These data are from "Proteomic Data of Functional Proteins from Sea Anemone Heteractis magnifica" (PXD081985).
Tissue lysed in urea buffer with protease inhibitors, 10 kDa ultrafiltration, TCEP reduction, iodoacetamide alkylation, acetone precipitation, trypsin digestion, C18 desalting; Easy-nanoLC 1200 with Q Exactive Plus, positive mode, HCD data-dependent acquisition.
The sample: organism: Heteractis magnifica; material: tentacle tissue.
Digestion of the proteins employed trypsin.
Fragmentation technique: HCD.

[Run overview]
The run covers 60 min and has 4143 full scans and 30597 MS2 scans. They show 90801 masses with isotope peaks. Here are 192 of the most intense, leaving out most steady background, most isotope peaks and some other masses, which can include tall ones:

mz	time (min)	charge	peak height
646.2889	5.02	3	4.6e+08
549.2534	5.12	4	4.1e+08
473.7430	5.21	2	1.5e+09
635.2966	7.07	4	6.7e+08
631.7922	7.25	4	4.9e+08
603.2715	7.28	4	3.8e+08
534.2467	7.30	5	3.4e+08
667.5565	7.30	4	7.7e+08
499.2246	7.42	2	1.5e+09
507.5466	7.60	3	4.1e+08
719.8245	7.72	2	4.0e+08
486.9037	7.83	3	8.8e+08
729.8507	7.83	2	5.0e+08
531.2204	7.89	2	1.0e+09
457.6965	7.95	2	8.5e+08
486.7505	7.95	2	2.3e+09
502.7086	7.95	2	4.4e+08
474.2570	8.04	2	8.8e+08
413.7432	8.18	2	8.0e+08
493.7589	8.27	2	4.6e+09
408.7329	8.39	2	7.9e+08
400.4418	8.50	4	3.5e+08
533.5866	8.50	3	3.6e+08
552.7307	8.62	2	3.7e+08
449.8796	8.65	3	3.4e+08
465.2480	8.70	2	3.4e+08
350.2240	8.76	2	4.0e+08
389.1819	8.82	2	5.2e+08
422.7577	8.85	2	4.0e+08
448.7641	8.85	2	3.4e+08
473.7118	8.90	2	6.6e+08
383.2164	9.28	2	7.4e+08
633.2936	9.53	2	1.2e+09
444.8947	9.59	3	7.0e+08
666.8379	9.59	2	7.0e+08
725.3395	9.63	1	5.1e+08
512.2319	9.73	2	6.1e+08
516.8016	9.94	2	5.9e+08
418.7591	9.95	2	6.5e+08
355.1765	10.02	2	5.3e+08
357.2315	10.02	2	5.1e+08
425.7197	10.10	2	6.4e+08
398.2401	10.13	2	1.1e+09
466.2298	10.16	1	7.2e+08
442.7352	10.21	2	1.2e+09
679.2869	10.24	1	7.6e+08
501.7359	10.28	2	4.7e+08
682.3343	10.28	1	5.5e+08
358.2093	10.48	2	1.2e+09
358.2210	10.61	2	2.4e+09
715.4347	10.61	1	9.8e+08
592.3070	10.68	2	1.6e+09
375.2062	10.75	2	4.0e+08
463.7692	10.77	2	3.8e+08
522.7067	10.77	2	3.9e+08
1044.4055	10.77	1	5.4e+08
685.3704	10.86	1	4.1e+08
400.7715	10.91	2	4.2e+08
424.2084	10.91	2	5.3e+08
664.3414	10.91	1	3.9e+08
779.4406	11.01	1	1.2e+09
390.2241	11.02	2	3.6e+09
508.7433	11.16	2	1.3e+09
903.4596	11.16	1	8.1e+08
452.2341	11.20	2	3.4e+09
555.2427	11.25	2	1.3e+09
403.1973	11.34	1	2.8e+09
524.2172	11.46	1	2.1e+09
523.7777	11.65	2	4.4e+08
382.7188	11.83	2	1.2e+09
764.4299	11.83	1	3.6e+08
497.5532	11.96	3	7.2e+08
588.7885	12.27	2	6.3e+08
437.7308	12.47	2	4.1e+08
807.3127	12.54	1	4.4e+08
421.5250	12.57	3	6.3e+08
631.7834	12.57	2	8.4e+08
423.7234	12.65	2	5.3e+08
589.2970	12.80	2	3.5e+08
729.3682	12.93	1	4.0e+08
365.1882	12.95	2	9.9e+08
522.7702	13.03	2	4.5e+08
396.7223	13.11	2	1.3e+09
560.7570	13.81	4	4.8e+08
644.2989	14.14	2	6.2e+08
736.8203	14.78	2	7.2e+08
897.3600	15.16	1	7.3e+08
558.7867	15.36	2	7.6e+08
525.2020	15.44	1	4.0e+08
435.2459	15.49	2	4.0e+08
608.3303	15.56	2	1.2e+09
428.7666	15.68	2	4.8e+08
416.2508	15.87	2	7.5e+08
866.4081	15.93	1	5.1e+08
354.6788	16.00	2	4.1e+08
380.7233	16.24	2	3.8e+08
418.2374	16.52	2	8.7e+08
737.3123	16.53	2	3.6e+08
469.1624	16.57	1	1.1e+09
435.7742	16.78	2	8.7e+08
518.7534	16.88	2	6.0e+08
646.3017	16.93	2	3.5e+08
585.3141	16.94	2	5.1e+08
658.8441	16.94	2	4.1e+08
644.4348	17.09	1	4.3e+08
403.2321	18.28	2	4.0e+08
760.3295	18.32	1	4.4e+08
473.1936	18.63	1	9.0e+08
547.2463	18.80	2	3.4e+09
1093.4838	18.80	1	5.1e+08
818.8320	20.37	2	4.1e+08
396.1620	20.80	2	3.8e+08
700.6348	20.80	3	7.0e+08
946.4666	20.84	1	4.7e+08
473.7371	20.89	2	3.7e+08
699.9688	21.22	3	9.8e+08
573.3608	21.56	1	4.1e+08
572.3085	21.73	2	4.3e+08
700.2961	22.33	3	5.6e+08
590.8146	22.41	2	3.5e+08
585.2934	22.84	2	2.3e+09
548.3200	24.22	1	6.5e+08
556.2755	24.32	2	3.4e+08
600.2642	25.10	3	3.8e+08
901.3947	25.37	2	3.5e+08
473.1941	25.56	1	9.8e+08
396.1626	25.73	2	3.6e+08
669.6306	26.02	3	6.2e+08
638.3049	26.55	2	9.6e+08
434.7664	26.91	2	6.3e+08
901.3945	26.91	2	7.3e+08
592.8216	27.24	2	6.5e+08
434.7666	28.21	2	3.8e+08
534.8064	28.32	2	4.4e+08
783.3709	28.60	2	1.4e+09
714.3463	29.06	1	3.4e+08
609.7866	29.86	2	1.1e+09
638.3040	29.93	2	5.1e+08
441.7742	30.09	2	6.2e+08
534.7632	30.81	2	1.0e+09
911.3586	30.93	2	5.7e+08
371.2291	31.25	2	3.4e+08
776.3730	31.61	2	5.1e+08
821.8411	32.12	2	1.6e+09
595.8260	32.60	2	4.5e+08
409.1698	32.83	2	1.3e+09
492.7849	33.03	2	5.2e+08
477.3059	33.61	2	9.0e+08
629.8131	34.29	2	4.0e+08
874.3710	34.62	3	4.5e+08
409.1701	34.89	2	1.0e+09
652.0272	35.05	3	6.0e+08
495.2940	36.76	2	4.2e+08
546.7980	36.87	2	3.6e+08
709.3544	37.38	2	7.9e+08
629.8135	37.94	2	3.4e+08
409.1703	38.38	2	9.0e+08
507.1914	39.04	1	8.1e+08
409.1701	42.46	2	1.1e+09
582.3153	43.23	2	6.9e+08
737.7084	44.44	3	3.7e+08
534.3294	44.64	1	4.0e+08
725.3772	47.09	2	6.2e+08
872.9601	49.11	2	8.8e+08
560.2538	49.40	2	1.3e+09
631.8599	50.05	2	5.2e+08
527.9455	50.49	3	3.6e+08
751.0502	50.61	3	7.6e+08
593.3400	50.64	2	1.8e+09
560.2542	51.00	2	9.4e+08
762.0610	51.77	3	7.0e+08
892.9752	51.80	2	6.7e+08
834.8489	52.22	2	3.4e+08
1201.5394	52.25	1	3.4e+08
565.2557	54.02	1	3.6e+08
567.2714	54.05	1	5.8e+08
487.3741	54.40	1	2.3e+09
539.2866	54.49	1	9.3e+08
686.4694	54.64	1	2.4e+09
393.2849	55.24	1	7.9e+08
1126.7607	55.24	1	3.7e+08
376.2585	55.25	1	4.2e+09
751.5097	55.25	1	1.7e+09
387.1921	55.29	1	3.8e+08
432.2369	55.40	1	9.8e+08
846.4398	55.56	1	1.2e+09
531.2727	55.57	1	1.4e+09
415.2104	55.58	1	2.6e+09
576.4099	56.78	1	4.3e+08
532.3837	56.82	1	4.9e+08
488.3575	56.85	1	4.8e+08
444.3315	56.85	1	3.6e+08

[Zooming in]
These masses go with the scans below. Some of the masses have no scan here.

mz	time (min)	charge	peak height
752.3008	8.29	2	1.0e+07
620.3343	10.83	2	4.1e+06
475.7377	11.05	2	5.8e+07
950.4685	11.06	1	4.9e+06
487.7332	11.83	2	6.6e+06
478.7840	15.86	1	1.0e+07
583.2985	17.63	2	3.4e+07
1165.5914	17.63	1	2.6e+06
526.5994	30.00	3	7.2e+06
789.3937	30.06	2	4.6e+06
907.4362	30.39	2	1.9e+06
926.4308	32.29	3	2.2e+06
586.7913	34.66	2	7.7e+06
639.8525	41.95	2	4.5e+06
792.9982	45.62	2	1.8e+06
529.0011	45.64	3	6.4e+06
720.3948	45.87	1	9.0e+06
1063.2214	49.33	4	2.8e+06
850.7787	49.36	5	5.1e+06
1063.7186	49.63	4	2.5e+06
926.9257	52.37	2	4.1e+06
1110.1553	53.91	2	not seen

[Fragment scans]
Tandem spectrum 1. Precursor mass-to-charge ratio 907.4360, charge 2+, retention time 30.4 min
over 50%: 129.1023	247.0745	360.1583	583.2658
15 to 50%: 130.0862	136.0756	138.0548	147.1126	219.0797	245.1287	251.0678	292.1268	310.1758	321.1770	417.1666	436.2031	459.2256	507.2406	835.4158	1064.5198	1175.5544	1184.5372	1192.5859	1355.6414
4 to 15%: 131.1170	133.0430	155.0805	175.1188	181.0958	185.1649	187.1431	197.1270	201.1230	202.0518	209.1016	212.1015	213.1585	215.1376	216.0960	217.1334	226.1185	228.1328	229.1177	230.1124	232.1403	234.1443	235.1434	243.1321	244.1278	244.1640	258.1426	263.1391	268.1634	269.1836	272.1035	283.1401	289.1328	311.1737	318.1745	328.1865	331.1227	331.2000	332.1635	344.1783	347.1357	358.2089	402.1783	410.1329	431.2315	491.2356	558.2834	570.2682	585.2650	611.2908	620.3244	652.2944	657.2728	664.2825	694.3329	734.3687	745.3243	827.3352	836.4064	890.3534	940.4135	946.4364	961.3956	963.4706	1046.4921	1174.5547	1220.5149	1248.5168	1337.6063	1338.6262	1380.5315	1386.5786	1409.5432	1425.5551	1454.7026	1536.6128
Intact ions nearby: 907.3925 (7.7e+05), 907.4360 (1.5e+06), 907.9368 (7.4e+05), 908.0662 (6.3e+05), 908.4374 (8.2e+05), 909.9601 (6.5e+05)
Annotation: -
Best match: not identified

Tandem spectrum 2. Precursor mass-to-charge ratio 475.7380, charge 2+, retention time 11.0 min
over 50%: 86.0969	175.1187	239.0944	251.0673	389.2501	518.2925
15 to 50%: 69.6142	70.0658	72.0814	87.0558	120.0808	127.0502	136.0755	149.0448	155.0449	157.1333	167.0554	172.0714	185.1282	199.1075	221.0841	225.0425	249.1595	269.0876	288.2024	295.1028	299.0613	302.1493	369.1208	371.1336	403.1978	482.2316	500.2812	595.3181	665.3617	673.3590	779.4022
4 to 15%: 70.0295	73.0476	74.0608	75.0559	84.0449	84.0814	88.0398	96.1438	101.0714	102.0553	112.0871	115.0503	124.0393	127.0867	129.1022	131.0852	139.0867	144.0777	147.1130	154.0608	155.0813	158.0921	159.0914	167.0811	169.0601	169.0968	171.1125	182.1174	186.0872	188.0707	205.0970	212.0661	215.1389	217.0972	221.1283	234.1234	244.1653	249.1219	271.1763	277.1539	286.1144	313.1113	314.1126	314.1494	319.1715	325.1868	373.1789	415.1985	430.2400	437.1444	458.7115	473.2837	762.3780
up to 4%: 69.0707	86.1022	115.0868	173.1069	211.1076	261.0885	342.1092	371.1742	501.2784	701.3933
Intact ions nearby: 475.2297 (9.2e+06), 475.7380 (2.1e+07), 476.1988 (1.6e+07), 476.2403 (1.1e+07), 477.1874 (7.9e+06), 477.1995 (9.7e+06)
Annotation: y1 = 175.1187 | y2 = 288.2024 | y3 = 389.2501 | y4 = 518.2925 | y5 = 665.3617 | y6 = 779.4022 | b2 = 172.0714 | b3 = 286.1144 | y1-NH3 = 158.0921 | y2-NH3 = 271.1763 | y4-H2O = 500.2812 | y6-NH3 = 762.3780 | b2-H2O = 154.0608 | b2-NH3 = 155.0449 | b3-NH3 = 269.0876 | a2 = 144.0777 | imm. T = 74.0608 | imm. E-H2O = 84.0449 | imm. L/I = 86.0969 | imm. N = 87.0558 | imm. E = 102.0553 | imm. R-NH3 = 112.0871 | imm. F = 120.0808
Best match: GNNFETLR (confidence 0.99)

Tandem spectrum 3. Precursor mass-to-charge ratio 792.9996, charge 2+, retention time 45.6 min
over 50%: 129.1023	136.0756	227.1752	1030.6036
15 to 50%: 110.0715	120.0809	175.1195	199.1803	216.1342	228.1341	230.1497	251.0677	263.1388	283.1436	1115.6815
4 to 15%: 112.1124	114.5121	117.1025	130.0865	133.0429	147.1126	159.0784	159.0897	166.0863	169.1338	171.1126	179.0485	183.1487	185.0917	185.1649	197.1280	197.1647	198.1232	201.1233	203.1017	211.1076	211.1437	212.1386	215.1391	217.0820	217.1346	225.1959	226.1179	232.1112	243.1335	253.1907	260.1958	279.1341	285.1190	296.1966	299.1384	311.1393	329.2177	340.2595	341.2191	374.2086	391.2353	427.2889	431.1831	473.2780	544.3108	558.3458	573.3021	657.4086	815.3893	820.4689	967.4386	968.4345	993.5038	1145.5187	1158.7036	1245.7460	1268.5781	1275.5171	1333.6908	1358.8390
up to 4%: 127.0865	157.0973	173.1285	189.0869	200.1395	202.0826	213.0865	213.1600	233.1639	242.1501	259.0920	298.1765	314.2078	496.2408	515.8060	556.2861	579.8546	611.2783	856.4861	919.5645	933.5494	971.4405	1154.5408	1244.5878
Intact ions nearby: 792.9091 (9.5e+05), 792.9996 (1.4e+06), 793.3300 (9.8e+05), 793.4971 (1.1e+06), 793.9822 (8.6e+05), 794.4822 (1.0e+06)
Annotation: y1 = 175.1195 | y3 = 374.2086 | y5 = 558.3458 | y6 = 657.4086 | y7 = 820.4689 | y8 = 933.5494 | y9 = 1030.6036 | y9++ = 515.8060 | y10 = 1158.7036 | y10++ = 579.8546 | y11 = 1245.7460 | y12 = 1358.8390 | b2 = 227.1752 | b3 = 340.2595 | b4 = 427.2889 | a2 = 199.1803 | internal LIS-H2O = 296.1966 | internal LIS = 314.2078 | internal ISK = 329.2177 | internal PLYV = 473.2780 | internal PLYVA = 544.3108 | imm. Y = 136.0756
Best match: ILISKPLYVALAQR (confidence 0.99)

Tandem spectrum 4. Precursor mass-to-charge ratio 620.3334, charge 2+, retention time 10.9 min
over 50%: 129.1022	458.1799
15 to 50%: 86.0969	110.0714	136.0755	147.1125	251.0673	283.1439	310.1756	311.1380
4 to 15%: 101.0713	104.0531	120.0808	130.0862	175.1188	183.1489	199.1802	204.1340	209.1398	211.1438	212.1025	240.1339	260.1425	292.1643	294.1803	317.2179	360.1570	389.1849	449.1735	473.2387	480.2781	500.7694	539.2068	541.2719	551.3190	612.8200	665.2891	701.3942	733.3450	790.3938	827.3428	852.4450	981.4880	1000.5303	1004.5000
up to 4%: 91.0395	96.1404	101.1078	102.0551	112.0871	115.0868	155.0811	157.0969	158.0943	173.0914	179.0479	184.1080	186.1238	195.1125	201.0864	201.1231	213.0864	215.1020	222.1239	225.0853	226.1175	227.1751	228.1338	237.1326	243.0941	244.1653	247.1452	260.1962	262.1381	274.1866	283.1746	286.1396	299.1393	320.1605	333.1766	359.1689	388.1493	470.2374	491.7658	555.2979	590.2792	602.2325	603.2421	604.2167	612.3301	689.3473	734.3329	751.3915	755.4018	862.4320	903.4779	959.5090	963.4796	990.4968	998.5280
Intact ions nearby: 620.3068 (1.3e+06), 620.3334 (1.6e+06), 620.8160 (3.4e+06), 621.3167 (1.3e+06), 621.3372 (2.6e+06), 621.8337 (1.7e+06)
Annotation: y1 = 147.1125 | y2 = 262.1381 | y3 = 333.1766 | y5 = 590.2792 | y6 = 689.3473 | y7 = 790.3938 | y8 = 903.4779 | y9 = 1000.5303 | y9++ = 500.7694 | b2 = 240.1339 | b5 = 551.3190 | y1-H2O = 129.1022 | y1-NH3 = 130.0862 | y9-H2O++ = 491.7658 | b2-H2O = 222.1239 | b3-NH3 = 320.1605 | imm. L/I = 86.0969 | imm. Q = 101.0713 | imm. K = 101.1078 | imm. E = 102.0551
Best match: (pyro)-QKPLTVEQADK (confidence 0.99)

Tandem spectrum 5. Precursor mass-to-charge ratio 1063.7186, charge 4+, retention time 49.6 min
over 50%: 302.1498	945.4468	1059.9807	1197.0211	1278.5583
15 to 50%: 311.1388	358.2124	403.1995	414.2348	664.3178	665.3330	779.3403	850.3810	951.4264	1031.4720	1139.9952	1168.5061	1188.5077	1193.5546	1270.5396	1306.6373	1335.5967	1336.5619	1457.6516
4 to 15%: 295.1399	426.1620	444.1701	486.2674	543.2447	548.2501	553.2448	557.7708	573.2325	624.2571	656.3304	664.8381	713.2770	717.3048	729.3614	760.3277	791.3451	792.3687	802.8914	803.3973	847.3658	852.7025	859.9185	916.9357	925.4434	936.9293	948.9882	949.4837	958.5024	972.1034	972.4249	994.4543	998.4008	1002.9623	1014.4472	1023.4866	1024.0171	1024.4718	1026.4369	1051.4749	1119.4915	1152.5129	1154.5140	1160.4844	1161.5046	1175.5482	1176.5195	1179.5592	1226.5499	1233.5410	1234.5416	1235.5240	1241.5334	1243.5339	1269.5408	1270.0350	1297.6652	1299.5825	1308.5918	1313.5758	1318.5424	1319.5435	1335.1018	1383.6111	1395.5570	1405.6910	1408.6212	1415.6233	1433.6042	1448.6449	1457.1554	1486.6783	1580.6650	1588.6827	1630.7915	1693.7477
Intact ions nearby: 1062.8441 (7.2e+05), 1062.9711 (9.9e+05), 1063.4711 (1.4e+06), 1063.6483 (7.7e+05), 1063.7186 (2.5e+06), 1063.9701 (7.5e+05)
Annotation: y18++ = 1059.9807 | y19++ = 1139.9952 | y19+++ = 760.3277 | y20++ = 1168.5061 | y20+++ = 779.3403 | y21++ = 1197.0211 | y22++ = 1278.5583 | y22+++ = 852.7025 | y23++ = 1335.1018 | y24++ = 1408.6212 | y25++ = 1457.1554 | y34+++ = 1313.5758 | b2 = 311.1388 | b4 = 573.2325 | b10 = 1235.5240 | b11 = 1336.5619 | b12 = 1433.6042 | b12++ = 717.3048 | b13 = 1580.6650 | b14 = 1693.7477 | y18-NH3++ = 1051.4749 | y21-NH3++ = 1188.5077 | y22-H2O++ = 1269.5408 | y22-NH3++ = 1270.0350 | y25-NH3++ = 1448.6449 | b11-H2O = 1318.5424 | b11-NH3 = 1319.5435 | internal PFI = 358.2124 | y22-NH3++ isotope = 1270.5396 | y23++ isotope = 1335.5967 | y25++ isotope = 1457.6516
Best match: FYFDSETGKC(cam)TPFIYGGC(cam)EGNGNNFETLHAC(cam)RAIC(cam)R at M+3 (confidence 0.90)

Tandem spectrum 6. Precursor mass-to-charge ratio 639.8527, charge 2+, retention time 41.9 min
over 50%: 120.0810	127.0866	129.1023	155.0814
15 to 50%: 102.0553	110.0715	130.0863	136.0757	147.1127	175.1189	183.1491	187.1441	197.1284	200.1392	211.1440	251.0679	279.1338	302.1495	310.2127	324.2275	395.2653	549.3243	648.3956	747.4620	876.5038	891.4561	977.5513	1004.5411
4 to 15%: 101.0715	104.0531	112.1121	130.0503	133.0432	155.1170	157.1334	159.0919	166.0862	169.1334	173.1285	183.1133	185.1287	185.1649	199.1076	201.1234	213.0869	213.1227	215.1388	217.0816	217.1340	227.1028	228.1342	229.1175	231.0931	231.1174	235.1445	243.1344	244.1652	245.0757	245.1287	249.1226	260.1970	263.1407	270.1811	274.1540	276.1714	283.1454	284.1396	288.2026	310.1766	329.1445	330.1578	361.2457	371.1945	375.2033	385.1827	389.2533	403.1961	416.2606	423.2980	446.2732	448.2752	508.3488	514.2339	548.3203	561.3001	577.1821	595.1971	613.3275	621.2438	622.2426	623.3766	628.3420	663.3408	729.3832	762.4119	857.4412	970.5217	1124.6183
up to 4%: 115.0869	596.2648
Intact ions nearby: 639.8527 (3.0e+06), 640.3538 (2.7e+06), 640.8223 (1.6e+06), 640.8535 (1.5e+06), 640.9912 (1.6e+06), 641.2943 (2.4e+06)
Annotation: y1 = 147.1127 | y2 = 260.1970 | y3 = 361.2457 | y4 = 448.2752 | y5 = 549.3243 | y6 = 648.3956 | y7 = 747.4620 | y8 = 876.5038 | y9 = 977.5513 | y10 = 1124.6183 | b2 = 155.0814 | b3 = 302.1495 | b4 = 403.1961 | y1-H2O = 129.1023 | y1-NH3 = 130.0863 | b3-H2O = 284.1396 | b4-H2O = 385.1827 | b5-H2O = 514.2339 | a2 = 127.0866 | a3 = 274.1540 | a4 = 375.2033 | imm. E = 102.0553 | imm. F = 120.0810
Best match: GPFTEVVTSTLK (confidence 0.99)

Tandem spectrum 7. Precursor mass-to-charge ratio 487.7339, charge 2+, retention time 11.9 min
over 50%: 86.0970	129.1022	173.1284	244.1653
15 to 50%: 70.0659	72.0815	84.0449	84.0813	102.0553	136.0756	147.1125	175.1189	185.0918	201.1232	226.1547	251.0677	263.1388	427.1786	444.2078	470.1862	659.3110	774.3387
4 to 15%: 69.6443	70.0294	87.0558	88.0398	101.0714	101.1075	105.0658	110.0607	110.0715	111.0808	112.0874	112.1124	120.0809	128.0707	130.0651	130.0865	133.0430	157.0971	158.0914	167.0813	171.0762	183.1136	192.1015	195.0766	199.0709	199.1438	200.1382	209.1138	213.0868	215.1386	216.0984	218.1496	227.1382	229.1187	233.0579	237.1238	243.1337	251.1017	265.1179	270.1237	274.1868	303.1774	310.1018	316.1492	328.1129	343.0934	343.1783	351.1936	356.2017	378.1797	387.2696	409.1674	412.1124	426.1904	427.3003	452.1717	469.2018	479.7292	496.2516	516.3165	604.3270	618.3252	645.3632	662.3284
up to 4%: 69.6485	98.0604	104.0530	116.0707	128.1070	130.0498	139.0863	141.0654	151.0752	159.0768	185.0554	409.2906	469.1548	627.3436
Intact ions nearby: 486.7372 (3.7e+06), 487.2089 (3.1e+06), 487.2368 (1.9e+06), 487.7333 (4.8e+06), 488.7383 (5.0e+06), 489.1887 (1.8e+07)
Annotation: y1 = 175.1189 | y4 = 496.2516 | y5 = 659.3110 | y6 = 774.3387 | y7++ = 444.2078 | b2 = 201.1232 | b3 = 316.1492 | y1-NH3 = 158.0914 | b2-H2O = 183.1136 | a2 = 173.1284 | imm. L/I = 86.0970 | imm. D = 88.0398 | imm. R-NH3 = 112.0874 | imm. Y = 136.0756
Best match: SLDYGYTR (confidence 0.95)

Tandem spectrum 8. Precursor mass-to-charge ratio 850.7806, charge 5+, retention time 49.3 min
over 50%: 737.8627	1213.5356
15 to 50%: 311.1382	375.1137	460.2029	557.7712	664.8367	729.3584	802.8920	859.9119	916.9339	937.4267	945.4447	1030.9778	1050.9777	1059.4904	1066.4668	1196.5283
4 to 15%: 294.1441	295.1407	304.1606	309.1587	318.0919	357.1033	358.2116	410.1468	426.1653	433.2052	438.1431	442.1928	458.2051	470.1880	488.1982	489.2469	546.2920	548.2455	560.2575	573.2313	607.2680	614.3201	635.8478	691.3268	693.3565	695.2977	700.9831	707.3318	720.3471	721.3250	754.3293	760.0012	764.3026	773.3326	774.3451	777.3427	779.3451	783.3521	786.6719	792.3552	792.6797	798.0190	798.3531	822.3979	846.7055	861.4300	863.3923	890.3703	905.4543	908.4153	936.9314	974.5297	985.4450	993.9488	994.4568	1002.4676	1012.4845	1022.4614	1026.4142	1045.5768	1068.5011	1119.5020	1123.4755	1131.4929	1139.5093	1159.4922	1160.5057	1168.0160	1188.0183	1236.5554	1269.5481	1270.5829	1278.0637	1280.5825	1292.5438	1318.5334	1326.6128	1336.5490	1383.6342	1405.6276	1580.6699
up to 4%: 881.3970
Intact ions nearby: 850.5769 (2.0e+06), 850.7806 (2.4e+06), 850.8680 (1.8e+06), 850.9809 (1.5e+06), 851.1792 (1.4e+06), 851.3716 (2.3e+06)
Annotation: y20+++ = 779.3451 | y21+++ = 798.3531 | b2 = 311.1382 | b3 = 458.2051 | b4 = 573.2313 | b7 = 890.3703 | b11 = 1336.5490 | b13 = 1580.6699 | y18-H2O++ = 1050.9777 | y19-NH3++ = 1131.4929 | y20-H2O++ = 1159.4922 | y21-H2O++ = 1188.0183 | y22-H2O++ = 1269.5481 | b11-H2O = 1318.5334 | b23-H2O++ = 1292.5438
Best match: FYFDSETGKC(cam)TPFIYGGC(cam)EGNGNNFETLHAC(cam)RAIC(cam)R at M+1 (confidence 0.45); FYFDSETGKC(cam)TPFIYGGC(cam)EGN(deam)GNNFETLHAC(cam)RAIC(cam)R (confidence 0.10)

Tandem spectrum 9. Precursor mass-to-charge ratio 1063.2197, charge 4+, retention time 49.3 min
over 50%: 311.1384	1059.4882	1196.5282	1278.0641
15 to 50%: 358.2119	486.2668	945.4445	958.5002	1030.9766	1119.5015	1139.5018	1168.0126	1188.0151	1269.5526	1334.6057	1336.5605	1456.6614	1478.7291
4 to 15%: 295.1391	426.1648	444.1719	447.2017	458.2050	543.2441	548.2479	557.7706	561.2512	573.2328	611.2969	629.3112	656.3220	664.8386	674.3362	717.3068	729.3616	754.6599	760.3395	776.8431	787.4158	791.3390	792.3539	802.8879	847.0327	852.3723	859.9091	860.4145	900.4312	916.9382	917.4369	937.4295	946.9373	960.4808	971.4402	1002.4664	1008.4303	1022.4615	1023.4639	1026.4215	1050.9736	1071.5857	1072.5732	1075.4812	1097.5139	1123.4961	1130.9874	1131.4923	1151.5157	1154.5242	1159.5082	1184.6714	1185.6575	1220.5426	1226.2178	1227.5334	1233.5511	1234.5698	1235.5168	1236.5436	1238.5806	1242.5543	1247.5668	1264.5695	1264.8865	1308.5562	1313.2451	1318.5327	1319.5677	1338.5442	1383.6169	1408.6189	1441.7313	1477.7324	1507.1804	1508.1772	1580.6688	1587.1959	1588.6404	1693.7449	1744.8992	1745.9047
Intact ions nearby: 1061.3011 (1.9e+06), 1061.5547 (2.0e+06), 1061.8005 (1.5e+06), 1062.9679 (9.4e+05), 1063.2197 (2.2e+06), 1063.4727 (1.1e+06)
Annotation: y10++ = 629.3112 | y19+++ = 760.3395 | y24++ = 1408.6189 | y32+++ = 1226.2178 | y33+++ = 1264.5695 | b2 = 311.1384 | b3 = 458.2050 | b4 = 573.2328 | b9 = 1075.4812 | b10 = 1235.5168 | b11 = 1336.5605 | b12++ = 717.3068 | b13 = 1580.6688 | b14 = 1693.7449 | y18-H2O++ = 1050.9736 | y19-H2O++ = 1130.9874 | y19-NH3++ = 1131.4923 | y20-H2O++ = 1159.5082 | y21-H2O++ = 1188.0151 | y22-H2O++ = 1269.5526 | b11-H2O = 1318.5327 | a11 = 1308.5562
Best match: FYFDSETGKC(cam)TPFIYGGC(cam)EGNGNNFETLHAC(cam)RAIC(cam)R at M+1 (confidence 0.75); FYFDSETGKC(cam)TPFIYGGC(cam)EGN(deam)GNNFETLHAC(cam)RAIC(cam)R (confidence 0.10)

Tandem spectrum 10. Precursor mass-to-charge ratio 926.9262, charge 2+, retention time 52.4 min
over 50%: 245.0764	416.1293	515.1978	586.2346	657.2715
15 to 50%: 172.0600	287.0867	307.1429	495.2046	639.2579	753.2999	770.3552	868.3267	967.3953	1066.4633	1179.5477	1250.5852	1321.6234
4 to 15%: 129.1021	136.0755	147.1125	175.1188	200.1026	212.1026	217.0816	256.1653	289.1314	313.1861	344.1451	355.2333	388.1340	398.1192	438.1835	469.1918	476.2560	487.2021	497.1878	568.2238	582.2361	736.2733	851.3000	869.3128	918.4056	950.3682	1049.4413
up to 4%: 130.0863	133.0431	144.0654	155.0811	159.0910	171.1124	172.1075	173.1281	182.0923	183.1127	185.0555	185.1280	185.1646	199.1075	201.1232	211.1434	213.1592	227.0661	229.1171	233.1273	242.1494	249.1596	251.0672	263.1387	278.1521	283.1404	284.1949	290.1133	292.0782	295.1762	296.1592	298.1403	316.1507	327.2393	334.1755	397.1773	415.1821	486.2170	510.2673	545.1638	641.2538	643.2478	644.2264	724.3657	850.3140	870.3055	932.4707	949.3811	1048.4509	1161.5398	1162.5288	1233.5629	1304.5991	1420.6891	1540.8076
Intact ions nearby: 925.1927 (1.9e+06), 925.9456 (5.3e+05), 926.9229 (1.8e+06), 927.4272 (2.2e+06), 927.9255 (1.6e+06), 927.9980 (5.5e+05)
Annotation: y1 = 147.1125 | y2 = 307.1429 | y3 = 438.1835 | y4 = 495.2046 | y5 = 582.2361 | y6 = 639.2579 | y7 = 753.2999 | y8 = 868.3267 | y9 = 967.3953 | y10 = 1066.4633 | y11 = 1179.5477 | y12 = 1250.5852 | y13 = 1321.6234 | y14 = 1420.6891 | y1-H2O = 129.1021 | y1-NH3 = 130.0863 | y2-H2O = 289.1314 | y2-NH3 = 290.1133 | y7-NH3 = 736.2733 | y8-H2O = 850.3140 | y8-NH3 = 851.3000 | y9-H2O = 949.3811 | y9-NH3 = 950.3682 | y10-H2O = 1048.4509 | y10-NH3 = 1049.4413 | y11-H2O = 1161.5398 | y11-NH3 = 1162.5288 | y12-NH3 = 1233.5629 | y13-NH3 = 1304.5991 | internal VAA = 242.1494 | internal AAL = 256.1653 | internal ALV = 284.1949 | internal EDV = 344.1451 | internal VAAL = 355.2333 | internal EDVA = 415.1821 | imm. C(cam) = 133.0431
Best match: ADEDVAALVVDNGSGMC(cam)K at M+2 (confidence 0.75); GDEEVAALVVDNGSGMC(cam)K at M+2 (confidence 0.20)

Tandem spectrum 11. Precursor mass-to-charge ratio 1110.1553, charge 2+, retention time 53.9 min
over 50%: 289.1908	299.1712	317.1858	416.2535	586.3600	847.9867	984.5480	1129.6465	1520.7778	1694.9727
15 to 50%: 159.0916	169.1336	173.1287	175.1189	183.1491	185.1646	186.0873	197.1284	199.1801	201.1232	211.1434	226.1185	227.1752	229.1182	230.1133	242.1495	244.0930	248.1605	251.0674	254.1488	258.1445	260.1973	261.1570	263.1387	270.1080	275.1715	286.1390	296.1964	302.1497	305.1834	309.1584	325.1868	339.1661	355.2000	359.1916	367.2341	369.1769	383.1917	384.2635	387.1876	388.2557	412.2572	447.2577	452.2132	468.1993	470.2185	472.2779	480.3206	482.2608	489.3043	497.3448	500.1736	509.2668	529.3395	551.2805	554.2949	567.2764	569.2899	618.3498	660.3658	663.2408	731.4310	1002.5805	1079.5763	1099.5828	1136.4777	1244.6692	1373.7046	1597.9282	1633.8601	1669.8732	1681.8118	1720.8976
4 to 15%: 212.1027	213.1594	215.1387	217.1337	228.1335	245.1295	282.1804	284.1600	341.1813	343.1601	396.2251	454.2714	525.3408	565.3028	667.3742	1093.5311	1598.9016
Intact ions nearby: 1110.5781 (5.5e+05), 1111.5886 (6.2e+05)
Annotation: y2 = 260.1973 | y7 = 731.4310 | y10 = 1002.5805 | y16 = 1597.9282 | y17 = 1694.9727 | y17++ = 847.9867 | b2 = 227.1752 | b4 = 412.2572 | b5 = 525.3408 | a2 = 199.1801 | a4 = 384.2635 | a5 = 497.3448
Best match: LIGQLPPSVQALTGIDLSGVLK (confidence 0.80)

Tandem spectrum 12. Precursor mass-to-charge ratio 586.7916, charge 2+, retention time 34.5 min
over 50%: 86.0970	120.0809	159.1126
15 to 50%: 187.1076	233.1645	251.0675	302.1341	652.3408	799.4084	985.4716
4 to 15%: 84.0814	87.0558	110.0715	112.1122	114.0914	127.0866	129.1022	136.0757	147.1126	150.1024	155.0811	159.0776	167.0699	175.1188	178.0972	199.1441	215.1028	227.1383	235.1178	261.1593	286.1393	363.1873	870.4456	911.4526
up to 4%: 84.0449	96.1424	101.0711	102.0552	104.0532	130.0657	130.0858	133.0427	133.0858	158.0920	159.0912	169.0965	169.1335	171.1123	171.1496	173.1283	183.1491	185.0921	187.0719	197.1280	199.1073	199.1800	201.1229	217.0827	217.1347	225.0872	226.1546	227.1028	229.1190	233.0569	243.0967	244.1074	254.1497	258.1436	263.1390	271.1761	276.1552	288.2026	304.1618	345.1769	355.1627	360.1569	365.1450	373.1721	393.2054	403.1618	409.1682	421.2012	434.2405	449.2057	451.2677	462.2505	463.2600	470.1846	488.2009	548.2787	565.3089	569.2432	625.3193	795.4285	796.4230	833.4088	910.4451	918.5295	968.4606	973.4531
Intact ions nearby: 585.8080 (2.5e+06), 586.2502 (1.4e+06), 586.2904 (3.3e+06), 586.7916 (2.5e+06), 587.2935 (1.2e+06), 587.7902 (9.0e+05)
Annotation: y1 = 175.1188 | y7 = 799.4084 | y8 = 870.4456 | y9 = 985.4716 | b2 = 187.1076 | b3 = 302.1341 | b4 = 373.1721 | b5 = 488.2009 | y1-NH3 = 158.0920 | b2-H2O = 169.0965 | b4-H2O = 355.1627 | b5-H2O = 470.1846 | a2 = 159.1126 | a4 = 345.1769 | internal GT = 159.0776 | internal DA = 187.0719 | internal VD = 215.1028 | internal VDA = 286.1393 | imm. L/I = 86.0970 | imm. H = 110.0715
Best match: SVDADHGTITR at M+1 (confidence 0.95)

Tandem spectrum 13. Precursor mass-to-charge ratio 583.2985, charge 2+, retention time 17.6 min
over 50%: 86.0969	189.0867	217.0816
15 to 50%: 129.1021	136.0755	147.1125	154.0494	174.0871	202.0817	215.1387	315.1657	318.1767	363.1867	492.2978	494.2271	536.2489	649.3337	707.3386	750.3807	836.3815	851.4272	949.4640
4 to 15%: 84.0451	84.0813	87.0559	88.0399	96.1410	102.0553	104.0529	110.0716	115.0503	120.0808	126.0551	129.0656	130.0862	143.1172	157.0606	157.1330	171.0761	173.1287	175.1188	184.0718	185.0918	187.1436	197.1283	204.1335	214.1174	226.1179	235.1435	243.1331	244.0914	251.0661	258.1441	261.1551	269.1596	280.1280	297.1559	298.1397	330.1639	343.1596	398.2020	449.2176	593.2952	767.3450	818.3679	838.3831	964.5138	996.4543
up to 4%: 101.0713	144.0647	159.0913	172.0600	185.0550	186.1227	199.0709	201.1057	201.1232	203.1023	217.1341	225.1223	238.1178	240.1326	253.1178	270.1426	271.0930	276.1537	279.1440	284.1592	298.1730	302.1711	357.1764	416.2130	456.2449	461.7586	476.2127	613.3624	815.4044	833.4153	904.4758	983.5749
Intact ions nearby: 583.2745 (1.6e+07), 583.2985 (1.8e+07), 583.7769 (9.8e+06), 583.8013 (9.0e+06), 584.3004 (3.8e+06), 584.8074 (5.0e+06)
Annotation: y1 = 147.1125 | y2 = 204.1335 | y3 = 261.1551 | y4 = 318.1767 | y5 = 449.2176 | y6 = 536.2489 | y7 = 649.3337 | y8 = 750.3807 | y9 = 851.4272 | y10 = 964.5138 | b2 = 202.0817 | b3 = 315.1657 | b4 = 416.2130 | y1-H2O = 129.1021 | y1-NH3 = 130.0862 | y2-H2O = 186.1227 | y9-H2O = 833.4153 | b2-H2O = 184.0718 | b2-NH3 = 185.0550 | b3-H2O = 297.1559 | b3-NH3 = 298.1397 | b4-H2O = 398.2020 | a1 = 87.0559 | a2 = 174.0871 | internal GG = 115.0503 | internal SL-CO = 173.1287 | internal TT-H2O = 185.0918 | internal LT-CO = 187.1436 | internal LT-H2O = 197.1283 | internal SL = 201.1232 | internal TT = 203.1023 | internal LT = 215.1387 | internal SLT-H2O = 284.1592 | internal SLT = 302.1711 | imm. K-NH3 = 84.0813 | imm. L/I = 86.0969 | imm. M = 104.0529
Best match: NSLTTLSMGGGK (confidence 0.99)

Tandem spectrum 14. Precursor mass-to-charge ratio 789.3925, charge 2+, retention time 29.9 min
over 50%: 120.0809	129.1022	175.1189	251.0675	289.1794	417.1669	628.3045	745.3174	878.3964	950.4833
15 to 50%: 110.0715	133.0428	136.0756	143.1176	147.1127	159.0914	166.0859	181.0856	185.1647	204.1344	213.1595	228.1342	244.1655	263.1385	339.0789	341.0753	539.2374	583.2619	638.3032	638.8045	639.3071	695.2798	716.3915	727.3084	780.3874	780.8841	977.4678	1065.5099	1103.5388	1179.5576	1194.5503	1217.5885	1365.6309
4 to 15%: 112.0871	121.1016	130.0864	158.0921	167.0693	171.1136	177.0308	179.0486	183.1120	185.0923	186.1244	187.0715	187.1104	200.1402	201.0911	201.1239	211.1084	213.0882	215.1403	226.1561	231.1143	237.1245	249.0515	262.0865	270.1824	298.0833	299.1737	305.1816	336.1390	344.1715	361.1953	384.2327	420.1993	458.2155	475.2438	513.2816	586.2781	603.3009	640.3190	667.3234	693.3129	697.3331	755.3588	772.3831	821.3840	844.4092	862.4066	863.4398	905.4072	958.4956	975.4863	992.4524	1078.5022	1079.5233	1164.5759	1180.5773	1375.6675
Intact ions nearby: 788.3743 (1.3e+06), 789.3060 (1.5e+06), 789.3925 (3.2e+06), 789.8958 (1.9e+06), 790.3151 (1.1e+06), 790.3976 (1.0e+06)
Annotation: y1 = 175.1189 | y2 = 361.1953 | y3 = 475.2438 | y4 = 603.3009 | y5 = 716.3915 | y6 = 863.4398 | y7 = 950.4833 | y8 = 1065.5099 | y9 = 1194.5503 | b2 = 228.1342 | b3 = 384.2327 | b4 = 513.2816 | b5 = 628.3045 | b7 = 862.4066 | b8 = 975.4863 | b9 = 1103.5388 | b10 = 1217.5885 | y1-NH3 = 158.0921 | y2-NH3 = 344.1715 | y3-NH3 = 458.2155 | y4-NH3 = 586.2781 | y10-NH3++ = 667.3234 | b2-NH3 = 211.1084 | b6-H2O = 697.3331 | a2 = 200.1402 | precursor-H2O++ = 780.3874 | precursor-NH3++ = 780.8841 | imm. R-NH3 = 112.0871 | imm. F = 120.0809 | imm. W = 159.0914
Best match: LNREDSFLQNWR (confidence 0.99)

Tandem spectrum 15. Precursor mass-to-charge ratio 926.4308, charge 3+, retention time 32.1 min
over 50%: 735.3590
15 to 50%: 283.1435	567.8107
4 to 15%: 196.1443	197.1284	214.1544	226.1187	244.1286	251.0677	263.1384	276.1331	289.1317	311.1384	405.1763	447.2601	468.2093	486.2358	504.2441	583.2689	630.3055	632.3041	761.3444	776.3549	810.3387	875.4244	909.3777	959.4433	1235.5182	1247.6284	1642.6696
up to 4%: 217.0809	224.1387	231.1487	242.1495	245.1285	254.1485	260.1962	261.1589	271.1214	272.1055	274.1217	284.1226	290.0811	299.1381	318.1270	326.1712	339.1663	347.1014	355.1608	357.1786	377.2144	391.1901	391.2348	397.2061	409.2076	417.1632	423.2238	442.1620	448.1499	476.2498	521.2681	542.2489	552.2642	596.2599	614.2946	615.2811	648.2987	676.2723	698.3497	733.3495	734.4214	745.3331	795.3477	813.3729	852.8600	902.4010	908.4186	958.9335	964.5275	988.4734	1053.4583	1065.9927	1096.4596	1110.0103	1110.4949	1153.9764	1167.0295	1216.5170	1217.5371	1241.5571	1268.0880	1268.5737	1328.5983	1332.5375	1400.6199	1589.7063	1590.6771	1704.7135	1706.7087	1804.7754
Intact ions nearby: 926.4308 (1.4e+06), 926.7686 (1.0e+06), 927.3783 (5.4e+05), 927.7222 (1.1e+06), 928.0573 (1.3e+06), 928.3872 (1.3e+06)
Annotation: y3 = 377.2144 | y7 = 810.3387 | y9 = 1053.4583 | y10 = 1216.5170 | y14 = 1589.7063 | y14++ = 795.3477 | y15 = 1704.7135 | y15++ = 852.8600 | y16++ = 902.4010 | y17++ = 958.9335 | y19++ = 1065.9927 | y21++ = 1167.0295 | y22++ = 1217.5371 | y23++ = 1268.0880 | b2 = 242.1495 | y5-NH3++ = 318.1270 | b2-H2O = 224.1387 | b3-NH3 = 326.1712 | b5-NH3 = 542.2489 | a2 = 214.1544 | y17++ isotope = 959.4433
Best match: QITTDSTLLVDTGSQYKDGTC(cam)DTTR at M+1 (confidence 0.65); Q(deam)ITTDSTLLVDTGSQYKDGTC(cam)DTTR (confidence 0.25)

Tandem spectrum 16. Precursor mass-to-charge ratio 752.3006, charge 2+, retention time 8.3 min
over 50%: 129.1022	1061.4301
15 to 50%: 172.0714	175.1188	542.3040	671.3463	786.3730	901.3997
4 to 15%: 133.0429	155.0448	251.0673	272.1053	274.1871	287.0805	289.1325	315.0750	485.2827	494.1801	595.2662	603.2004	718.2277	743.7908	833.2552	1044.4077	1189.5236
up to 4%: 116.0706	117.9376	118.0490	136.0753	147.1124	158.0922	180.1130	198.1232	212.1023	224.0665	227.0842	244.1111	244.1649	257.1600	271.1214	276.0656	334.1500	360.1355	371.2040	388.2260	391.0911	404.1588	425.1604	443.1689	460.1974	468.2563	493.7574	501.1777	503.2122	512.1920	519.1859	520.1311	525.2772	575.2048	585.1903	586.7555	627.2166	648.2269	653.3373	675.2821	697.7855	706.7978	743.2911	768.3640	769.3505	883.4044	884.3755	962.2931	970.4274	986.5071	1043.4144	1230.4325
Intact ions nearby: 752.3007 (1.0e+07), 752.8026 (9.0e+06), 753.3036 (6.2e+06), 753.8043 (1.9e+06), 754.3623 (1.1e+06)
Annotation: y1 = 175.1188 | y2 = 274.1871 | y3 = 388.2260 | y4 = 485.2827 | y5 = 542.3040 | y6 = 671.3463 | y7 = 786.3730 | y8 = 901.3997 | y9 = 1061.4301 | y10 = 1189.5236 | y10++ = 595.2662 | y11++ = 675.2821 | b2 = 155.0448 | b3 = 315.0750 | b4 = 443.1689 | b5 = 603.2004 | b6 = 718.2277 | b7 = 833.2552 | b8 = 962.2931 | y1-NH3 = 158.0922 | y2-NH3 = 257.1600 | y3-NH3 = 371.2040 | y4-NH3 = 468.2563 | y5-NH3 = 525.2772 | y6-H2O = 653.3373 | y7-H2O = 768.3640 | y7-NH3 = 769.3505 | y8-NH3 = 884.3755 | y9-H2O = 1043.4144 | y9-NH3 = 1044.4077 | y10-NH3++ = 586.7555 | b4-H2O = 425.1604 | b5-H2O = 585.1903 | a3 = 287.0805 | a5 = 575.2048 | precursor-H2O++ = 743.2911 | precursor-NH3++ = 743.7908 | internal PN = 212.1023 | internal C(cam)D = 276.0656 | internal C(cam)K = 289.1325 | internal C(cam)DD = 391.0911 | internal KC(cam)D = 404.1588 | internal KC(cam)DD = 519.1859 | internal C(cam)DDE = 520.1311 | imm. C(cam) = 133.0429
Best match: GN(-nh3)C(cam)KC(cam)DDEGPNVR (confidence 0.75)

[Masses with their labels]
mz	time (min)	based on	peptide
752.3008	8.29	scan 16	GN(-nh3)C(cam)KC(cam)DDEGPNVR (uncertain)
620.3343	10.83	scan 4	(pyro)-QKPLTVEQADK
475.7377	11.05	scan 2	GNNFETLR
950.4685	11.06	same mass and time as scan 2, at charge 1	GNNFETLR
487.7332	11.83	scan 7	SLDYGYTR
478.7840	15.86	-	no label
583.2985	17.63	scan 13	NSLTTLSMGGGK
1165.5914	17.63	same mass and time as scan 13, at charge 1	NSLTTLSMGGGK
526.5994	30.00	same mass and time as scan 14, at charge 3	LNREDSFLQNWR
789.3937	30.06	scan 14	LNREDSFLQNWR
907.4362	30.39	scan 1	no label
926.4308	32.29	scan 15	QITTDSTLLVDTGSQYKDGTC(cam)DTTR at M+1 (uncertain)
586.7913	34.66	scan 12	SVDADHGTITR at M+1
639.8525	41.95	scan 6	GPFTEVVTSTLK
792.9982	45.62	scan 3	ILISKPLYVALAQR
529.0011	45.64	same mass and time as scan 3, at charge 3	ILISKPLYVALAQR
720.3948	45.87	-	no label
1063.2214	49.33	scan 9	FYFDSETGKC(cam)TPFIYGGC(cam)EGNGNNFETLHAC(cam)RAIC(cam)R at M+1 (uncertain)
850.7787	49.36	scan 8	FYFDSETGKC(cam)TPFIYGGC(cam)EGNGNNFETLHAC(cam)RAIC(cam)R at M+1 (only a guess)
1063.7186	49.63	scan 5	FYFDSETGKC(cam)TPFIYGGC(cam)EGNGNNFETLHAC(cam)RAIC(cam)R at M+3
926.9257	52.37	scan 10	ADEDVAALVVDNGSGMC(cam)K at M+2 (uncertain)
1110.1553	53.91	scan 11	LIGQLPPSVQALTGIDLSGVLK (uncertain)